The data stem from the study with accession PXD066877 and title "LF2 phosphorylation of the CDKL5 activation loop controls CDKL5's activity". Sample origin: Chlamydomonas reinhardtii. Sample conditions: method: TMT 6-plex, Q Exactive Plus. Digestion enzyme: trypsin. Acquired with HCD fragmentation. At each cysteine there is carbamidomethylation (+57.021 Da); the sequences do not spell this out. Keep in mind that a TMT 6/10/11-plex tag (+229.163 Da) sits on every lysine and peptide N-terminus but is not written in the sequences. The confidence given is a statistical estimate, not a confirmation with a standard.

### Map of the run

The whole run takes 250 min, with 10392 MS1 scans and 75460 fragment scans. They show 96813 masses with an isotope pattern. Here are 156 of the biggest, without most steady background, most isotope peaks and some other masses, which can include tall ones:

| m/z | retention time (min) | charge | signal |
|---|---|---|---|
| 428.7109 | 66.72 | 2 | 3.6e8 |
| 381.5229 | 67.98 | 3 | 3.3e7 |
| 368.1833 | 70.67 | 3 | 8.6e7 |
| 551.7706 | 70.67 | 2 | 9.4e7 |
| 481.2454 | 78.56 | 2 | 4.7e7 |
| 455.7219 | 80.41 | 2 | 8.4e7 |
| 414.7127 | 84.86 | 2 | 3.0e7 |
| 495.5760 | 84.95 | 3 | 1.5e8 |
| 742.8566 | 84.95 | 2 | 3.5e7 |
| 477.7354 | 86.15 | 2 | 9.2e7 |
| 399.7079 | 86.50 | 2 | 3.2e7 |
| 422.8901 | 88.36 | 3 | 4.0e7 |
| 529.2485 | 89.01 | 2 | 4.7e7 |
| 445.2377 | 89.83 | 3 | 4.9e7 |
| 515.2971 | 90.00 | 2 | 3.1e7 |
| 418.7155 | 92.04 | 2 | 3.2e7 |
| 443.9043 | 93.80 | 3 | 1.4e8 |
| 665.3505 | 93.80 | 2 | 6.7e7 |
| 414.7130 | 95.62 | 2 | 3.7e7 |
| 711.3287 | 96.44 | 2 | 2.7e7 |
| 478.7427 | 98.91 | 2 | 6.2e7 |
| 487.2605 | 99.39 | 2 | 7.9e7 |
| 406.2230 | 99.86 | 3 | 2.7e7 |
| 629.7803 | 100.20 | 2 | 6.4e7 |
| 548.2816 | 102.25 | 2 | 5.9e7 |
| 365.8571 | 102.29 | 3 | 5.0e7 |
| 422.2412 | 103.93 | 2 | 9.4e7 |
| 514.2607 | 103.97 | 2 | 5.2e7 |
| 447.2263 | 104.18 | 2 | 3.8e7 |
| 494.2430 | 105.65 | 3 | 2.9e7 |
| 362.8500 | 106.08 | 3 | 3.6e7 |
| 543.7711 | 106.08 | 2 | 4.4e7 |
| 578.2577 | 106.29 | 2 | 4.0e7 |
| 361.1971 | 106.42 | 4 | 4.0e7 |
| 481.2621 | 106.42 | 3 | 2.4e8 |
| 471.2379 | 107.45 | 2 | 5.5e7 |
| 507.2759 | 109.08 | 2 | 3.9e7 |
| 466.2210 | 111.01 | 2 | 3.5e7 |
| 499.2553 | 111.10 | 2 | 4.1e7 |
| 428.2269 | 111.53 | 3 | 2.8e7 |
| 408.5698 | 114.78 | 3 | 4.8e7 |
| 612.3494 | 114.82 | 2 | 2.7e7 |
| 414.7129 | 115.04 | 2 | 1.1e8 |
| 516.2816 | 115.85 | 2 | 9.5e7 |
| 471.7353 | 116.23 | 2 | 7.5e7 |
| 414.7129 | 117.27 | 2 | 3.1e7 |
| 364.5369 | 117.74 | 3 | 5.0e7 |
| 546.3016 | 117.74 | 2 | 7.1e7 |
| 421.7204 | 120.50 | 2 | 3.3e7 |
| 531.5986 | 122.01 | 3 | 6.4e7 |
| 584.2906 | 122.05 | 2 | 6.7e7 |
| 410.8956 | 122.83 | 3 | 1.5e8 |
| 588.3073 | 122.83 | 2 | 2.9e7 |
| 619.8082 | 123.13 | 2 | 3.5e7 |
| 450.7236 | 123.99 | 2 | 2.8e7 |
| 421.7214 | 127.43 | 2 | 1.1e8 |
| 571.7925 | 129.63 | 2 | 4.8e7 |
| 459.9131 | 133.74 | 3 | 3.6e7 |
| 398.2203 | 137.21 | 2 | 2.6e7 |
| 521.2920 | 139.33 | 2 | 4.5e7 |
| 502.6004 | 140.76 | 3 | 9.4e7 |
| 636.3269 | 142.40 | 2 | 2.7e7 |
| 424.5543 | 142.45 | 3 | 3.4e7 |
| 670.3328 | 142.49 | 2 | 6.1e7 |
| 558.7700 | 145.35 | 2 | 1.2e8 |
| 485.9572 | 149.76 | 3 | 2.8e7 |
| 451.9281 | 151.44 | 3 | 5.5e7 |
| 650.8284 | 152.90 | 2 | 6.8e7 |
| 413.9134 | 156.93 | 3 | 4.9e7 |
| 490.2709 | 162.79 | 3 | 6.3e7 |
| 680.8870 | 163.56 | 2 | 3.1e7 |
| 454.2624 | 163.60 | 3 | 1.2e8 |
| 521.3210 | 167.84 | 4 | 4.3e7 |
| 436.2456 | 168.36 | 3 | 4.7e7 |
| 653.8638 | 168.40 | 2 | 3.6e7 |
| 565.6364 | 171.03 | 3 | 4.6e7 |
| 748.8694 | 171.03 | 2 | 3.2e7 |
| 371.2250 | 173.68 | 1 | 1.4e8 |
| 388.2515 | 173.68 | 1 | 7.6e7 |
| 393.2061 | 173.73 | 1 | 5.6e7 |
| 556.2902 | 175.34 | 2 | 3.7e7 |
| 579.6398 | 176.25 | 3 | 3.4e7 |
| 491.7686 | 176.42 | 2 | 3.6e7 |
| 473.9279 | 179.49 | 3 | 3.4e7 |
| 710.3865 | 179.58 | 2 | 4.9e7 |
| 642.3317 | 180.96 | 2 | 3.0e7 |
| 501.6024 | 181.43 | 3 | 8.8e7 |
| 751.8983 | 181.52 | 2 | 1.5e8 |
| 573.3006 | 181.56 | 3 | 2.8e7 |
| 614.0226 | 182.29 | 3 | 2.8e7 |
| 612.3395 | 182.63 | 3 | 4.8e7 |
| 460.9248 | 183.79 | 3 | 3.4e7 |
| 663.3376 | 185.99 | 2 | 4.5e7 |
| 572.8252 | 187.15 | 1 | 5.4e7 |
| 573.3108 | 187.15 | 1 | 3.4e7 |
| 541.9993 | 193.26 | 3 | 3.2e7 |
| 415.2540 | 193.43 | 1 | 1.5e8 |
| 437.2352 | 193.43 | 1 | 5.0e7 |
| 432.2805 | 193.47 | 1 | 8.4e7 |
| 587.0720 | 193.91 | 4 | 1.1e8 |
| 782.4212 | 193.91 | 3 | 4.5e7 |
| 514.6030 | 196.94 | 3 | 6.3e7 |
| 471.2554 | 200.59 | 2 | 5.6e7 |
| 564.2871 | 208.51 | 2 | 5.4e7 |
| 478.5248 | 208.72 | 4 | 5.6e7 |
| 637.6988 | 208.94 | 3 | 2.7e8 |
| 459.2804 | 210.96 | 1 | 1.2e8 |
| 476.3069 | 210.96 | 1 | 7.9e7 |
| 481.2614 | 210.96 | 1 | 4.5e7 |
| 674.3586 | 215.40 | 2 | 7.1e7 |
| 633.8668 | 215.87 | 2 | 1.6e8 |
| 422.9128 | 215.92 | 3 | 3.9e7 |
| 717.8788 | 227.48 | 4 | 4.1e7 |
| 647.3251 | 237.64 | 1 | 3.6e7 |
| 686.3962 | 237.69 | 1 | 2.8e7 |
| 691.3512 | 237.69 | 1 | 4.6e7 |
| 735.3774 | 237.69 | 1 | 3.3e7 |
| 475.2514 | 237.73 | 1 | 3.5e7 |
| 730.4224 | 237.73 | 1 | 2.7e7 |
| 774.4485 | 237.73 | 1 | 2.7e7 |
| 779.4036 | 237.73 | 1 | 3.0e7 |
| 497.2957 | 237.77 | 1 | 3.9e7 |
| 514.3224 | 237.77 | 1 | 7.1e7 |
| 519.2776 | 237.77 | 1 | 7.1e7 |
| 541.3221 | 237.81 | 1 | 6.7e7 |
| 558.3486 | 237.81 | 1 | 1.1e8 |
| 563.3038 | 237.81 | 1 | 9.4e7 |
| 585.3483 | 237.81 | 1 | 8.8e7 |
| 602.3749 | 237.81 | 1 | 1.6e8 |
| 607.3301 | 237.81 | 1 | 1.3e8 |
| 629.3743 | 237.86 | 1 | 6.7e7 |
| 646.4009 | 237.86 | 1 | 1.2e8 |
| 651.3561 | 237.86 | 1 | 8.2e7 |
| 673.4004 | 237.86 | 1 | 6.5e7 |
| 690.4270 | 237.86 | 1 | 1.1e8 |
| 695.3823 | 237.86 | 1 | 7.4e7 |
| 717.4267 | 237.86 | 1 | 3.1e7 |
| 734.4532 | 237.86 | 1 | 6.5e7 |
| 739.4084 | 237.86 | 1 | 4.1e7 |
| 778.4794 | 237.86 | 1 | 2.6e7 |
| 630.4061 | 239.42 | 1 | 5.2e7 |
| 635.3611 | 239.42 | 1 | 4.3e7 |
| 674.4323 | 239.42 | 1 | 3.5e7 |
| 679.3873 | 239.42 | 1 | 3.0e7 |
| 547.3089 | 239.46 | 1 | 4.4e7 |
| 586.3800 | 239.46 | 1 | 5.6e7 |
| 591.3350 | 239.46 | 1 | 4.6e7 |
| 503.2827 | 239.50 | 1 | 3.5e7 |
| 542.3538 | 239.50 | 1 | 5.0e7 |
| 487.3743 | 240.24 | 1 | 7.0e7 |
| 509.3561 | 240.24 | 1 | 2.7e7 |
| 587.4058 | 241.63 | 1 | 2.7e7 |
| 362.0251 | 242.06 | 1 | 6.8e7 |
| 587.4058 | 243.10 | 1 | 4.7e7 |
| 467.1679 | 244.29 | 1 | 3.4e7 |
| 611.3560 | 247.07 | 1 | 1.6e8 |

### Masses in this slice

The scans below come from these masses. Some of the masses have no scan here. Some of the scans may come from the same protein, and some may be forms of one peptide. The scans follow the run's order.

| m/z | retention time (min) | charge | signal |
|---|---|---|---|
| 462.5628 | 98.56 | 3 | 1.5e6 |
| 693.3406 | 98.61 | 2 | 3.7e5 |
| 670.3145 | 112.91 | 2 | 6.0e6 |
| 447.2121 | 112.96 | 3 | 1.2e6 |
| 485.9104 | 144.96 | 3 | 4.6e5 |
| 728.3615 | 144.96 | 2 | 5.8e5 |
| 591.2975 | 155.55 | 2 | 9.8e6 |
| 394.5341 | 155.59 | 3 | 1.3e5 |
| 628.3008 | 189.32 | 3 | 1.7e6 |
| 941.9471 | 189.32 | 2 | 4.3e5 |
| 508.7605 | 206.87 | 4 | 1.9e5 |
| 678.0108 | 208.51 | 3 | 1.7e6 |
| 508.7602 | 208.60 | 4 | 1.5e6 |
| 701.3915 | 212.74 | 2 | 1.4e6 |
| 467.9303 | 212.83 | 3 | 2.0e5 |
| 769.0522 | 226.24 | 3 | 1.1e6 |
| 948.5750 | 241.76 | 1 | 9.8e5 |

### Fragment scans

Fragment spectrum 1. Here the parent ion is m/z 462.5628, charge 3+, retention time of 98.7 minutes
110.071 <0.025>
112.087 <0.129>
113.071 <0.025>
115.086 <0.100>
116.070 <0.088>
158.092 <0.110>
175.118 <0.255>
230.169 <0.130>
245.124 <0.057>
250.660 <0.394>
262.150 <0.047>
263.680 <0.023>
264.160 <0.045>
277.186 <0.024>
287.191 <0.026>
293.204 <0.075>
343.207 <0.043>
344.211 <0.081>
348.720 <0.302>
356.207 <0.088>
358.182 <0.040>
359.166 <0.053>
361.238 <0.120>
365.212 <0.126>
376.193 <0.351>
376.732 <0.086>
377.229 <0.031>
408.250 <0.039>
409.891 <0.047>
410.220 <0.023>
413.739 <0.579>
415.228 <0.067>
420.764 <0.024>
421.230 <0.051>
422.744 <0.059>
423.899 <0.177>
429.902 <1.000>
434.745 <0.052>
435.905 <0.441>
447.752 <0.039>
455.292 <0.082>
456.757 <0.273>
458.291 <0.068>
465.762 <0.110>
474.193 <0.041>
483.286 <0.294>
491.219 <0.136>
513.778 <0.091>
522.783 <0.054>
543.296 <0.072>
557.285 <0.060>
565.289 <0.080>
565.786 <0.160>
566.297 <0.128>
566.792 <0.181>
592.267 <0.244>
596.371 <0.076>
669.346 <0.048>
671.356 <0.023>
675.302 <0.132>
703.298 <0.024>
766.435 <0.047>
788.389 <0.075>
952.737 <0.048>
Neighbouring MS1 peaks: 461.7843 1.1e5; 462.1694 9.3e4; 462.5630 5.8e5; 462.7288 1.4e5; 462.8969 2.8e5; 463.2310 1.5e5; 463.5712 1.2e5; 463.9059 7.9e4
Annotation:
175.118,y1 +R
262.150,y2 +S
376.193,y3 +N
491.219,y4 +D
592.267,y5 +T
287.191,b1 +G
344.211,b2 +G
250.660,b3++ +R
158.092,y1-NH3
245.124,y2-NH3
358.182,y3-H2O
359.166,y3-NH3
474.193,y4-NH3
675.302,y6-H3PO4
788.389,y7-H3PO4
483.286,b3-NH3
596.371,b4-NH3
348.720,b5-H3PO4++
456.757,b7-H3PO4++
513.778,b8-H3PO4++
429.902,prec-H3PO4+++
112.087,R-NH3 immonium
230.169,tag ion
Best hit: GGRLT[+79.9663]TDNSR (prob. 99%)

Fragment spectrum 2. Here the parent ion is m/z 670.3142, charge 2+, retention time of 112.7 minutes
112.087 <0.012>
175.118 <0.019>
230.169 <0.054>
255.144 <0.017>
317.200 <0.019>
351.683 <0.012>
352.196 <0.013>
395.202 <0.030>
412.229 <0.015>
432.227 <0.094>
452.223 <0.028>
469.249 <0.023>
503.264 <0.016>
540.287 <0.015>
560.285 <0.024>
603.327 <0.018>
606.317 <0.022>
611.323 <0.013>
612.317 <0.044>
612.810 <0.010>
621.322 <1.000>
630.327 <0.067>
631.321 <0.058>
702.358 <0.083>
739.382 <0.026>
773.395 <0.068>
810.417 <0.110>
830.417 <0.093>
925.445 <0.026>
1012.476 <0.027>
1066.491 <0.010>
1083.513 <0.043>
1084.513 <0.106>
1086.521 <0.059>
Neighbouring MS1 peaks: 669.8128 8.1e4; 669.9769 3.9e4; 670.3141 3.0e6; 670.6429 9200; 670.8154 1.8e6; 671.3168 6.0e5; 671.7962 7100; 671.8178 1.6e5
Annotation:
175.118,y1 +R
317.200,b1 +S
432.227,b2 +D
503.264,b3 +A
560.285,b4 +G
631.321,b5 +A
702.358,b6 +A
773.395,b7 +A
830.417,b8 +G
412.229,y4-H3PO4
469.249,y5-H3PO4
540.287,y6-H3PO4
611.323,y7-H3PO4
739.382,y9-H3PO4
810.417,y10-H3PO4
925.445,y11-H3PO4
603.327,a5
621.322,prec-H3PO4++
112.087,R-NH3 immonium
230.169,tag ion
Best hit: SDAGAAAGPAS[+79.9663]R (prob. 99%)

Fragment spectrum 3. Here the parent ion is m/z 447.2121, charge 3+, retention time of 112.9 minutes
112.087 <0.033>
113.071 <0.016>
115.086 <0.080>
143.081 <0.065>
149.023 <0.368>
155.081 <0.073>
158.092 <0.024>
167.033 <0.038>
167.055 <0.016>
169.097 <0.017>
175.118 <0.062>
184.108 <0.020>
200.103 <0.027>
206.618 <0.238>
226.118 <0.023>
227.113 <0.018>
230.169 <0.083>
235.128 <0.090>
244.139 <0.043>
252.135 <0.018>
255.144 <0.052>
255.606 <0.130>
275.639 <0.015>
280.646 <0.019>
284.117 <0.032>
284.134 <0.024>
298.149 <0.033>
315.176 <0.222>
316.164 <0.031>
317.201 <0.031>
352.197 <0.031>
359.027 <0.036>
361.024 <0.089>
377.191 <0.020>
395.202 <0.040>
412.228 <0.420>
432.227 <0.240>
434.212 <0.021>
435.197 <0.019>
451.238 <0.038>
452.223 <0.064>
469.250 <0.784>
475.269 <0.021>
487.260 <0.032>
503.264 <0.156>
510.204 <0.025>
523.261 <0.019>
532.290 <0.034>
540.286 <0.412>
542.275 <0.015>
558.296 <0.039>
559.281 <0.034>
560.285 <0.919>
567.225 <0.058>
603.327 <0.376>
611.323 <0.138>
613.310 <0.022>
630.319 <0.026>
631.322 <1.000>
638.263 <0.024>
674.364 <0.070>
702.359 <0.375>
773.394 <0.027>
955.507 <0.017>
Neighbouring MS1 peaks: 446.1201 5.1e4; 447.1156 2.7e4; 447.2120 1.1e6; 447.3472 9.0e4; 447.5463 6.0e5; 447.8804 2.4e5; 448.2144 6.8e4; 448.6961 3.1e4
The same neutral mass as scan 2, in a different charge state and at about the same time. Shared peaks include scan 2's b1, b2, b3, b4, b5, b6, b7 and y1.
Annotation:
175.118,y1 +R
510.204,y4 +PAS[+79.9663]
255.606,y4++
567.225,y5 +G
284.117,y5++
638.263,y6 +A
317.201,b1 +S
432.227,b2 +D
503.264,b3 +A
560.285,b4 +G
631.322,b5 +A
702.359,b6 +A
773.394,b7 +A
158.092,y1-NH3
244.139,y2-H3PO4
315.176,y3-H3PO4
412.228,y4-H3PO4
206.618,y4-H3PO4++
469.250,y5-H3PO4
235.128,y5-H3PO4++
540.286,y6-H3PO4
611.323,y7-H3PO4
542.275,b4-H2O
613.310,b5-H2O
475.269,a3
532.290,a4
603.327,a5
674.364,a6
115.086,int. AA-CO
143.081,int. AA
155.081,int. GP
169.097,int. PA
200.103,int. AGA
226.118,int. AGP
112.087,R-NH3 immonium
230.169,tag ion
Best hit: SDAGAAAGPAS[+79.9663]R (prob. 99%)

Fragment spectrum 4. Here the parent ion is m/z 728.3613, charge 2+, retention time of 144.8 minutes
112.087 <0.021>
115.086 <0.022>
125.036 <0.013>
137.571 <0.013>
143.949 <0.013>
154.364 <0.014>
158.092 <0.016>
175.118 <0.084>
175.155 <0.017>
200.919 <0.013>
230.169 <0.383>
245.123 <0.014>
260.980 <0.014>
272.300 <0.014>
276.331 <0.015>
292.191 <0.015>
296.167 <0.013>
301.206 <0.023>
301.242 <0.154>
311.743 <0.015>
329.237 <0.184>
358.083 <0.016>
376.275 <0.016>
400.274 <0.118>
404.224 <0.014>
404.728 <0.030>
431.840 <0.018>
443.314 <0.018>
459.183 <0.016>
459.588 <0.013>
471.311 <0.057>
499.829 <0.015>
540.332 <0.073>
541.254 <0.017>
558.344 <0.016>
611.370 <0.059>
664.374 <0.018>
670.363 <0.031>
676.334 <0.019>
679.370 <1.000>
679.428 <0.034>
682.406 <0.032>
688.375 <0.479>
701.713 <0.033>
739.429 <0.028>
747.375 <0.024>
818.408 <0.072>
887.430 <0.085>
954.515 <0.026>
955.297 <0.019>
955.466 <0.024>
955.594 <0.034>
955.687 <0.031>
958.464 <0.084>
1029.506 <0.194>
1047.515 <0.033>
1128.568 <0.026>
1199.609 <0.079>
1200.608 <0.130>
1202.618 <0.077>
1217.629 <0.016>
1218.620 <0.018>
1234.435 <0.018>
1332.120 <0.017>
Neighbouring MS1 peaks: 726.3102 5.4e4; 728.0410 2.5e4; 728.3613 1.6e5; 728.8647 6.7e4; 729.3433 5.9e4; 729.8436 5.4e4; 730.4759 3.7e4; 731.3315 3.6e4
Annotation:
175.118,y1 +R
404.224,y4 +AAS
676.334,y7 +GSQ
747.375,y8 +A
818.408,y9 +A
329.237,b1 +V
400.274,b2 +A
471.311,b3 +A
158.092,y1-NH3
245.123,y2-NH3
887.430,y10-H3PO4
958.464,y11-H3PO4
1029.506,y12-H3PO4
540.332,b4-H3PO4
611.370,b5-H3PO4
682.406,b6-H3PO4
739.429,b7-H3PO4
954.515,b9-H3PO4
301.242,a1
443.314,a3
679.370,prec-H3PO4++
112.087,R-NH3 immonium
230.169,tag ion
Best hit: VAAS[+79.9663]AAGSQAASR (prob. 99%)

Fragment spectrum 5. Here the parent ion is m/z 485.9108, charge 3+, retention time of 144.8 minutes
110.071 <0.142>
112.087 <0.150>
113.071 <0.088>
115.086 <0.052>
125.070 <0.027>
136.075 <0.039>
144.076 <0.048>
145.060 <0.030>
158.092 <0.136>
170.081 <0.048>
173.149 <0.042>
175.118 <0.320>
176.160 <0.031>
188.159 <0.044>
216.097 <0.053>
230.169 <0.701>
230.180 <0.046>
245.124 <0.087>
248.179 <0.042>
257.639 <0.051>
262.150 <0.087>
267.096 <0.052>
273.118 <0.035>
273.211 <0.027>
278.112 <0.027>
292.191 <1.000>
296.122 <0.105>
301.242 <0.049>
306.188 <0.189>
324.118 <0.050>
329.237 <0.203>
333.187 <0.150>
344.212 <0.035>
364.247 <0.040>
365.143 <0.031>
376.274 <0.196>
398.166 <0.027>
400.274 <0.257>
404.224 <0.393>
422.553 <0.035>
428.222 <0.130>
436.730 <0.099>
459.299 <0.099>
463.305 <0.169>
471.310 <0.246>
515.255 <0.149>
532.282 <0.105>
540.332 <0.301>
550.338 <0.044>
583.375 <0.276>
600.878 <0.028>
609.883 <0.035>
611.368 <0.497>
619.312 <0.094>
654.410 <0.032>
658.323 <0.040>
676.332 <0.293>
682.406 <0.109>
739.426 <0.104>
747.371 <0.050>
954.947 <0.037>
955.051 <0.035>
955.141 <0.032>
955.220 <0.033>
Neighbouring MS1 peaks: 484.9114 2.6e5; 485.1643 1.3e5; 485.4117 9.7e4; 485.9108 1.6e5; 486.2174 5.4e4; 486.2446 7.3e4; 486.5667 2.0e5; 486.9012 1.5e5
The same neutral mass as scan 4, in a different charge state and at about the same time. Recurring here: that scan's b1, b2, b3, y1, y4, y7 and y8.
Annotation:
175.118,y1 +R
262.150,y2 +S
333.187,y3 +A
404.224,y4 +A
532.282,y5 +Q
619.312,y6 +S
676.332,y7 +G
747.371,y8 +A
329.237,b1 +V
400.274,b2 +A
471.310,b3 +A
158.092,y1-NH3
245.124,y2-NH3
515.255,y5-NH3
257.639,y5-H2O++
658.323,y7-H2O
540.332,b4-H3PO4
611.368,b5-H3PO4
682.406,b6-H3PO4
739.426,b7-H3PO4
301.242,a1
145.060,int. GS
216.097,int. SQ
273.118,int. GSQ
112.087,R-NH3 immonium
230.169,tag ion
Best hit: VAAS[+79.9663]AAGSQAASR (prob. 99%)

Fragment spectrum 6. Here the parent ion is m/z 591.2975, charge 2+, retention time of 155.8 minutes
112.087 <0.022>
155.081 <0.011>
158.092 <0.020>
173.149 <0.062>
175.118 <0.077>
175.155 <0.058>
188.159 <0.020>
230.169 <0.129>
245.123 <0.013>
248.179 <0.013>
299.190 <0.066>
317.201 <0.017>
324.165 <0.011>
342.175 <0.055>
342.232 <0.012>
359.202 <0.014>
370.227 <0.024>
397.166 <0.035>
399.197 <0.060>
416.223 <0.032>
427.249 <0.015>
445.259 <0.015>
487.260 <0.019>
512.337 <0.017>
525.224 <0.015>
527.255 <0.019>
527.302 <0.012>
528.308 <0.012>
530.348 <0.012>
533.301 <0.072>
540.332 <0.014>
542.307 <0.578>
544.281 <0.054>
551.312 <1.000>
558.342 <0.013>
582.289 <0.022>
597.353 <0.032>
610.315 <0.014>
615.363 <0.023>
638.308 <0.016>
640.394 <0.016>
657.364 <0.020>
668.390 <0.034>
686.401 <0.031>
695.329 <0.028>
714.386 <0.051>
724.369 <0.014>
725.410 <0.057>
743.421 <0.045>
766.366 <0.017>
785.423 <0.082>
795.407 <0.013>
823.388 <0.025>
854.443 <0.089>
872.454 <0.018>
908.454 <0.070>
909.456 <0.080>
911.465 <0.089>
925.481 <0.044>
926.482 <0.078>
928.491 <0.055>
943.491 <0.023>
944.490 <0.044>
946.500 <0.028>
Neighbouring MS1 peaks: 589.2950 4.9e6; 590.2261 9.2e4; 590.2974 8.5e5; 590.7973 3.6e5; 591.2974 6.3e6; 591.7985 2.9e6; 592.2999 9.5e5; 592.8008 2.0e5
Annotation:
175.118,y1 +R
359.202,y3 +PS
416.223,y4 +G
487.260,y5 +A
544.281,y6 +G
657.364,y7 +L
714.386,y8 +G
785.423,y9 +A
397.166,b1 +S[+79.9663]
525.224,b3 +AG
638.308,b4 +L
695.329,b5 +G
766.366,b6 +A
823.388,b7 +G
158.092,y1-NH3
245.123,y2-NH3
342.175,y3-NH3
399.197,y4-NH3
527.255,y6-NH3
370.227,b2-H3PO4
427.249,b3-H3PO4
540.332,b4-H3PO4
597.353,b5-H3PO4
668.390,b6-H3PO4
725.410,b7-H3PO4
610.315,a4
542.307,prec-H3PO4++
582.289,prec-H2O++
112.087,R-NH3 immonium
230.169,tag ion
Best hit: S[+79.9663]AGLGAGPSR (prob. 99%)

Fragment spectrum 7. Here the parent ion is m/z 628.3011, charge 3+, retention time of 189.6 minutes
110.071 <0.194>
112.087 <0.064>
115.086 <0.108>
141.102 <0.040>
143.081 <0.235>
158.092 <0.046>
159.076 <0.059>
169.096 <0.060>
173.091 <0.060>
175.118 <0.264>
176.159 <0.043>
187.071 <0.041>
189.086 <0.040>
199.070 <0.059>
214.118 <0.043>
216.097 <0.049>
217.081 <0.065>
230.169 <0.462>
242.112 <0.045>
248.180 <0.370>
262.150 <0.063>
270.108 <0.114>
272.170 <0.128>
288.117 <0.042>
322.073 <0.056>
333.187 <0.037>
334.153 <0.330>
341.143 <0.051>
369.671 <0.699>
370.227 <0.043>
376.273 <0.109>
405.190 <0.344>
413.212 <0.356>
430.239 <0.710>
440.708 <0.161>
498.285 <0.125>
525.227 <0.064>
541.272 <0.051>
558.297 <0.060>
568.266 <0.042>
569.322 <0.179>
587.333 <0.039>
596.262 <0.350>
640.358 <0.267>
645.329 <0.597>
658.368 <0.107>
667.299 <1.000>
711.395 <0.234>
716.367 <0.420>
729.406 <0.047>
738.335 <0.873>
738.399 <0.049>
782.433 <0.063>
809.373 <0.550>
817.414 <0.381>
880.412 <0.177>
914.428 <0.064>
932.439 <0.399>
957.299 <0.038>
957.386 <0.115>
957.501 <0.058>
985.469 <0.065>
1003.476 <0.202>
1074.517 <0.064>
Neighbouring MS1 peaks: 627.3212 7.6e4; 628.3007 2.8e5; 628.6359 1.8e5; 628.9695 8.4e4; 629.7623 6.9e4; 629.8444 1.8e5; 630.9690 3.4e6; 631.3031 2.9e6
Annotation:
175.118,y1 +R
262.150,y2 +S
333.187,y3 +A
430.239,y4 +P
558.297,y5 +Q
645.329,y6 +S
716.367,y7 +A
817.414,y8 +T
932.439,y9 +D
1003.476,y10 +A
1074.517,y11 +A
525.227,b3 +S[+79.9663]AG
596.262,b4 +A
667.299,b5 +A
738.335,b6 +A
809.373,b7 +A
880.412,b8 +A
158.092,y1-NH3
413.212,y4-NH3
541.272,y5-NH3
914.428,y9-H2O
985.469,y10-H2O
370.227,b2-H3PO4
498.285,b4-H3PO4
569.322,b5-H3PO4
640.358,b6-H3PO4
711.395,b7-H3PO4
782.433,b8-H3PO4
568.266,a4
115.086,int. AA-CO
141.102,int. PA-CO
143.081,int. AA
159.076,int. AS
169.096,int. PA
173.091,int. TA
187.071,int. AD
189.086,int. DT-CO
199.070,int. DT-H2O
214.118,int. AAA
216.097,int. SQ
217.081,int. DT
270.108,int. ADT-H2O
288.117,int. ADT
112.087,R-NH3 immonium
230.169,tag ion
Best hit: S[+79.9663]AGAAAAAADTASQPASR (prob. 99%)

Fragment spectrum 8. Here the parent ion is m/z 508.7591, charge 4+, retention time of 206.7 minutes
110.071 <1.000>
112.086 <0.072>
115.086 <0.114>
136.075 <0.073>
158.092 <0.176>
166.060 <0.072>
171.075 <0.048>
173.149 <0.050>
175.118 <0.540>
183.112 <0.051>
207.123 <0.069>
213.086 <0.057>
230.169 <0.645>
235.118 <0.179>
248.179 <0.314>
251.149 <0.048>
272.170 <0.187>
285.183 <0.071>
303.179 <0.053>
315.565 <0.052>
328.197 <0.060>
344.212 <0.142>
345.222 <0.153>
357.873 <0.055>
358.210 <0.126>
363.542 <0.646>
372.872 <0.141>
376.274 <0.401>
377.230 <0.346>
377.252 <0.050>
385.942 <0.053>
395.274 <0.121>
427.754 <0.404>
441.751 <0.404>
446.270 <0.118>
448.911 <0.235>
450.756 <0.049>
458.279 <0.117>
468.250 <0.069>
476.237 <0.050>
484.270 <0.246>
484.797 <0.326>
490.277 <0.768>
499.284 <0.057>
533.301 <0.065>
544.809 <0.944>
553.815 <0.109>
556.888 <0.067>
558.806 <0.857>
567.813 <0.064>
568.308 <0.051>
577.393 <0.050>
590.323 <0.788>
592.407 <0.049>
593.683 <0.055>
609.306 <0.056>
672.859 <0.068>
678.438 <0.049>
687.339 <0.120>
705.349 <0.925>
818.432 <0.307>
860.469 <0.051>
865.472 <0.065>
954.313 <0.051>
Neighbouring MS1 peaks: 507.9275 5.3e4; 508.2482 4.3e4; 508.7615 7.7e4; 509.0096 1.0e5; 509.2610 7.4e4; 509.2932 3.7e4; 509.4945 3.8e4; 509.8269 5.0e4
Annotation:
175.118,y1 +R
345.222,y3 +GL
446.270,y4 +T
533.301,y5 +S
590.323,y6 +G
344.212,b1 +N
158.092,y1-NH3
328.197,y3-NH3
687.339,y7-NH3
484.270,b3-H3PO4
377.230,b5-H3PO4++
441.751,b6-H3PO4++
490.277,b7-H3PO4++
558.806,b8-H3PO4++
207.123,int. PH-CO
235.118,int. PH
251.149,int. HL
110.071,H immonium
112.086,R-NH3 immonium
230.169,tag ion
Best hit: NAS[+79.9663]IREPHLNGSTGLR picked at isotope +1 (prob. 45%) / another sequence or form (prob. 55%)

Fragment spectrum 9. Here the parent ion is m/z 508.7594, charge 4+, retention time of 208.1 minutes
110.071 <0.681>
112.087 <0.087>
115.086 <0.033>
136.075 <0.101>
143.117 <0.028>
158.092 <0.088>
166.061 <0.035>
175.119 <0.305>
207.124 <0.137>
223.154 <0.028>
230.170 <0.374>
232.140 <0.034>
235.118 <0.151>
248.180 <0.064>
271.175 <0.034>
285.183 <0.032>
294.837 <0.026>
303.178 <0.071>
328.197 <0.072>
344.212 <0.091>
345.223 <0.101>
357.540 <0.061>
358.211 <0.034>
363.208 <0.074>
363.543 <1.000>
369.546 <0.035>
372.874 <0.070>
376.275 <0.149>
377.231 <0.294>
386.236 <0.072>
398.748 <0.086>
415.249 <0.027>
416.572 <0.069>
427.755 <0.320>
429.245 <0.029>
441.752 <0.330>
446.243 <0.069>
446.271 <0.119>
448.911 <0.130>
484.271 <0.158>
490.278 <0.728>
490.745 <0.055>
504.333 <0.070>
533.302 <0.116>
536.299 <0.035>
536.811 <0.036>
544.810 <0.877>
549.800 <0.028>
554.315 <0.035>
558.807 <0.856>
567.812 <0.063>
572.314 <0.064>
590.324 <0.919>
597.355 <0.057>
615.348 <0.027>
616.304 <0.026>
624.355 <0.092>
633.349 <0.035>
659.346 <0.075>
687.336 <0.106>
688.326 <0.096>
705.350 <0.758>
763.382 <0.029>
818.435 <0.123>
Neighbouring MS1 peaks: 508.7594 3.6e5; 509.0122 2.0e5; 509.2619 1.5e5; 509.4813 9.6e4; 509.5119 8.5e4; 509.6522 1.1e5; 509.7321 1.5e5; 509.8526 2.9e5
Annotation:
175.119,y1 +R
345.223,y3 +GL
446.271,y4 +T
533.302,y5 +S
590.324,y6 +G
705.350,y7 +N[+0.9840]
818.435,y8 +L
344.212,b1 +N
415.249,b2 +A
490.745,b6++
158.092,y1-NH3
271.175,y2-NH3
328.197,y3-NH3
429.245,y4-NH3
572.314,y6-H2O
687.336,y7-H2O
688.326,y7-NH3
597.355,b4-H3PO4
377.231,b5-H3PO4++
441.752,b6-H3PO4++
490.278,b7-H3PO4++
558.807,b8-H3PO4++
615.348,b9-H3PO4++
207.124,int. PH-CO
235.118,int. PH
110.071,H immonium
112.087,R-NH3 immonium
230.170,tag ion
Best hit: NAS[+79.9663]IREPHLN[+0.9840]GSTGLR (prob. 90%)

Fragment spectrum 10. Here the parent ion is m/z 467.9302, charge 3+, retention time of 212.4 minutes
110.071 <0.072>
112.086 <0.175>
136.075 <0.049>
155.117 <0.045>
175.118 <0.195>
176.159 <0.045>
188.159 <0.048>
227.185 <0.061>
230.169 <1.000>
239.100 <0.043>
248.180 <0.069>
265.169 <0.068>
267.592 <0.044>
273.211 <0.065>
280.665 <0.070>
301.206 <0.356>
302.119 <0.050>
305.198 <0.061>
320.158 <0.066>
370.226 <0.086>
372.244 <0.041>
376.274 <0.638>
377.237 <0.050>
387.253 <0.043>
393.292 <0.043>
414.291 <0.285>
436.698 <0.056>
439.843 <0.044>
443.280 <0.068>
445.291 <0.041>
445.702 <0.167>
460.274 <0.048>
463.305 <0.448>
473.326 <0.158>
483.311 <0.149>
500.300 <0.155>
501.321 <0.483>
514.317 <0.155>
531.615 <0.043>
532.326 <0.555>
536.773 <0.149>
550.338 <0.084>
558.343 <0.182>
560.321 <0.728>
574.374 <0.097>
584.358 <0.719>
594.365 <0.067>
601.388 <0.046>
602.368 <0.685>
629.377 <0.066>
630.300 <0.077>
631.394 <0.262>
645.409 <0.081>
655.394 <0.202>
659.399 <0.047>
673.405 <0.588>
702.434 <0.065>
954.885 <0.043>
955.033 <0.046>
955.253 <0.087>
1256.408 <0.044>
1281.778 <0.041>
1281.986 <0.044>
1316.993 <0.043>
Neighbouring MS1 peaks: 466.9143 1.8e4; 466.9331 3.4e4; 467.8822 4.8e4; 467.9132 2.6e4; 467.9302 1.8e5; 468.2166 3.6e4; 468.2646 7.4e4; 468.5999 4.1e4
Annotation:
376.274,y1 +K
463.305,y2 +S
630.300,y3 +S[+79.9663]
301.206,b1 +A
414.291,b2 +L
501.321,b3 +S
602.368,b4 +T
673.405,b5 +A
445.291,y2-H2O
532.326,y3-H3PO4
631.394,y4-H3PO4
702.434,y5-H3PO4
483.311,b3-H2O
584.358,b4-H2O
655.394,b5-H2O
273.211,a1
473.326,a3
574.374,a4
645.409,a5
230.169,tag ion
Best hit: ALSTAVS[+79.9663]SK (prob. 98%)

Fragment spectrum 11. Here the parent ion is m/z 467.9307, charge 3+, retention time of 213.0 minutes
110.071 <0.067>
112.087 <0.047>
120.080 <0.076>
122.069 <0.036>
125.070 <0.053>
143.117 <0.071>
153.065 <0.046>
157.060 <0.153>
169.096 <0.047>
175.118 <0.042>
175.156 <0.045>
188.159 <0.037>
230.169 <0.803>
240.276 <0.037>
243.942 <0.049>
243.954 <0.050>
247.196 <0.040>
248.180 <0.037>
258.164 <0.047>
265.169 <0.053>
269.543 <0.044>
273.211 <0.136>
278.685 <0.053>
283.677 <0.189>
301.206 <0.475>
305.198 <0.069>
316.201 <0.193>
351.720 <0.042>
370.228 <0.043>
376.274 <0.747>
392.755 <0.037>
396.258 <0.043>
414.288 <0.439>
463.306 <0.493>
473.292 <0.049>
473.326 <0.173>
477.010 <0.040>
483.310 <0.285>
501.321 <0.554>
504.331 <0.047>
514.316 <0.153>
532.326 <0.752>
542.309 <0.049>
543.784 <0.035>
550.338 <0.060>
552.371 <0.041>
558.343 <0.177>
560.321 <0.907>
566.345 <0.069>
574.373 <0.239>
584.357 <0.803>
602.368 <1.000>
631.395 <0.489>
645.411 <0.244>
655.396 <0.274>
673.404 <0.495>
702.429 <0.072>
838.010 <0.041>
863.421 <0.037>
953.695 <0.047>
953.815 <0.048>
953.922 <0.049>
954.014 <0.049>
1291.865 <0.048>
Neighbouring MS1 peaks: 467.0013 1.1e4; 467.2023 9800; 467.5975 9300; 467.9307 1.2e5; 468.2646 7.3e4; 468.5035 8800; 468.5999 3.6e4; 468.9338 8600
Same precursor as scan 10. The peaks in common include that scan's b1, b2, b3, b4, b5, y1 and y2.
Annotation:
376.274,y1 +K
463.306,y2 +S
301.206,b1 +A
414.288,b2 +L
501.321,b3 +S
602.368,b4 +T
673.404,b5 +A
532.326,y3-H3PO4
631.395,y4-H3PO4
316.201,y4-H3PO4++
702.429,y5-H3PO4
351.720,y5-H3PO4++
483.310,b3-H2O
584.357,b4-H2O
655.396,b5-H2O
273.211,a1
473.326,a3
574.373,a4
645.411,a5
230.169,tag ion
Best hit: ALSTAVS[+79.9663]SK (prob. 99%)

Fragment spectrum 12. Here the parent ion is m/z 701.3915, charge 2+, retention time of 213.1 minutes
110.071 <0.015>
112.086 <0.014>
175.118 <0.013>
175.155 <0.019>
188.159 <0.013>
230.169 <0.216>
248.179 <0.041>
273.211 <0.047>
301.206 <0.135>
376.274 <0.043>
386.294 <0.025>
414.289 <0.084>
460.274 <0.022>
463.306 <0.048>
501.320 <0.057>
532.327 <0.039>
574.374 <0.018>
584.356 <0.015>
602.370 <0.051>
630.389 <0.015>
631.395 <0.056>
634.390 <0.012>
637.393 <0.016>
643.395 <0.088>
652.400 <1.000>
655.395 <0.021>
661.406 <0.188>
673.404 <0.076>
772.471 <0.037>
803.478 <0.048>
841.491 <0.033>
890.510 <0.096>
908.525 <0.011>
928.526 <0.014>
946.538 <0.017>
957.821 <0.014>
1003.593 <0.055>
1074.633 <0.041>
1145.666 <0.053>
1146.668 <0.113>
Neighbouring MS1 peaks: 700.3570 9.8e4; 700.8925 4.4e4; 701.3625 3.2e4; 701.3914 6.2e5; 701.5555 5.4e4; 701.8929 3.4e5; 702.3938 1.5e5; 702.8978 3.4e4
Same neutral mass as scan 10, in a different charge state. Shared peaks include that scan's b1, b2, b3, b4, b5, y1 and y2.
Annotation:
376.274,y1 +K
463.306,y2 +S
301.206,b1 +A
414.289,b2 +L
501.320,b3 +S
602.370,b4 +T
673.404,b5 +A
772.471,b6 +V
532.327,y3-H3PO4
631.395,y4-H3PO4
803.478,y6-H3PO4
890.510,y7-H3PO4
1003.593,y8-H3PO4
584.356,b4-H2O
655.395,b5-H2O
841.491,b7-H3PO4
928.526,b8-H3PO4
273.211,a1
386.294,a2
574.374,a4
652.400,prec-H3PO4++
230.169,tag ion
Best hit: ALSTAVS[+79.9663]SK (prob. 98%)

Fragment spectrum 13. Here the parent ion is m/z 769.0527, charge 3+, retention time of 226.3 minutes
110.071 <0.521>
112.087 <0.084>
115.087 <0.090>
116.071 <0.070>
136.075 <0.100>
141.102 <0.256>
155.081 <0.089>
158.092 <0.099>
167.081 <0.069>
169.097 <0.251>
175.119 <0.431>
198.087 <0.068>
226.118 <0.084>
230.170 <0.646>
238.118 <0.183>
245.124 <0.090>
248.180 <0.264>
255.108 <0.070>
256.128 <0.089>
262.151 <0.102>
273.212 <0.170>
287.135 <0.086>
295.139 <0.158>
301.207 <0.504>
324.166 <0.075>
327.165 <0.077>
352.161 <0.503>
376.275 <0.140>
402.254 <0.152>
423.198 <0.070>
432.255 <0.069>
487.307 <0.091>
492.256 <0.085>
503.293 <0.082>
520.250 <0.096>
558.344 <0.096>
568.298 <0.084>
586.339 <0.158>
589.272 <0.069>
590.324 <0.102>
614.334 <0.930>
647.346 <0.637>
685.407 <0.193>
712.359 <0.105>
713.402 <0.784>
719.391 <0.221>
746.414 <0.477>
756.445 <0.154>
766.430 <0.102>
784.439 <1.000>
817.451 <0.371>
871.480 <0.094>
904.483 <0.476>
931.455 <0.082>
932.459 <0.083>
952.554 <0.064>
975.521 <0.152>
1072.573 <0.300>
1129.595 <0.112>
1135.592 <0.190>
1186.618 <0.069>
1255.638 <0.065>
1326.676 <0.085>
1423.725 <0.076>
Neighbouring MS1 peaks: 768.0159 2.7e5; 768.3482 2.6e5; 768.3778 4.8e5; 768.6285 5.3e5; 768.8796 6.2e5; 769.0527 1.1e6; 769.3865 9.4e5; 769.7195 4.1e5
Annotation:
175.119,y1 +R
262.151,y2 +S
432.255,y4 +AV
503.293,y5 +A
590.324,y6 +S
647.346,y7 +G
746.414,y8 +V
817.451,y9 +A
904.483,y10 +S
975.521,y11 +A
1072.573,y12 +P
1129.595,y13 +G
1186.618,y14 +G
301.207,b1 +A
614.334,b4 +PSE
713.402,b5 +V
784.439,b6 +A
158.092,y1-NH3
245.124,y2-NH3
1255.638,y15-H3PO4
1326.676,y16-H3PO4
1423.725,y17-H3PO4
766.430,b6-H2O
1135.592,b11-H3PO4
273.212,a1
586.339,a4
685.407,a5
756.445,a6
141.102,int. AP-CO
155.081,int. GP
169.097,int. AP
226.118,int. GPA
238.118,int. PAS-H2O
256.128,int. PAS
287.135,int. GSAA
327.165,int. PASA
112.087,R-NH3 immonium
230.170,tag ion
Best hit: APSEVAPAS[+79.9663]GGPASAVGSAAVSR (prob. 99%)

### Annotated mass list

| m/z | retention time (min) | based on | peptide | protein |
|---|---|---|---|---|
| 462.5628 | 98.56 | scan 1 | GGRLT[+79.9663]TDNSR | Uncharacterized protein (A0A2K3E5Z8) |
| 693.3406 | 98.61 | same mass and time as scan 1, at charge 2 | GGRLT[+79.9663]TDNSR | Uncharacterized protein (A0A2K3E5Z8) |
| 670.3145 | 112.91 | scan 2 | SDAGAAAGPAS[+79.9663]R | Uncharacterized protein (A0A2K3E5Z8) |
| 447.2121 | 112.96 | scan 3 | SDAGAAAGPAS[+79.9663]R | Uncharacterized protein (A0A2K3E5Z8) |
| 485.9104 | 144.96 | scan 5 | VAAS[+79.9663]AAGSQAASR | Uncharacterized protein (A0A2K3E5Z8) |
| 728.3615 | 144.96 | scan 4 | VAAS[+79.9663]AAGSQAASR | Uncharacterized protein (A0A2K3E5Z8) |
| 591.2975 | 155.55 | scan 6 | S[+79.9663]AGLGAGPSR | Uncharacterized protein (A0A2K3E5Z8) |
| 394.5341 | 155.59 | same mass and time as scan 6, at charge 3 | S[+79.9663]AGLGAGPSR | Uncharacterized protein (A0A2K3E5Z8) |
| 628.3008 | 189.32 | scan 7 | S[+79.9663]AGAAAAAADTASQPASR | Uncharacterized protein (A0A2K3E5Z8) |
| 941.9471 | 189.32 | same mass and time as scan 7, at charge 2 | S[+79.9663]AGAAAAAADTASQPASR | Uncharacterized protein (A0A2K3E5Z8) |
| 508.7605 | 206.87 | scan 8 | NAS[+79.9663]IREPHLNGSTGLR picked at isotope +1 (only a guess) | Uncharacterized protein (A0A2K3E5Z8), if the peptide is right |
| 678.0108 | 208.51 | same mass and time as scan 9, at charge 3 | NAS[+79.9663]IREPHLN[+0.9840]GSTGLR | Uncharacterized protein (A0A2K3E5Z8) |
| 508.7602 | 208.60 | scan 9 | NAS[+79.9663]IREPHLN[+0.9840]GSTGLR | Uncharacterized protein (A0A2K3E5Z8) |
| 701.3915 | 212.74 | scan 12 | ALSTAVS[+79.9663]SK | Uncharacterized protein (A0A2K3E5Z8) |
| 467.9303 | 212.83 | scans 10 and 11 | ALSTAVS[+79.9663]SK | Uncharacterized protein (A0A2K3E5Z8) |
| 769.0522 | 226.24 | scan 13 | APSEVAPAS[+79.9663]GGPASAVGSAAVSR | Uncharacterized protein (A0A2K3E5Z8) |
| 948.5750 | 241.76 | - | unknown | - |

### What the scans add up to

- Scans 1, 2, 3, 4, 5, 6, 7, 9, 10, 11, 12 and 13: 8 peptides of Uncharacterized protein (CHLRE_01g019900v5, A0A2K3E5Z8). These scans cover residues 288-300, 306-328, 335-346, 352-369, 390-405, 489-498 and 508-526 of its 799 residues. Scan 8 may belong here too.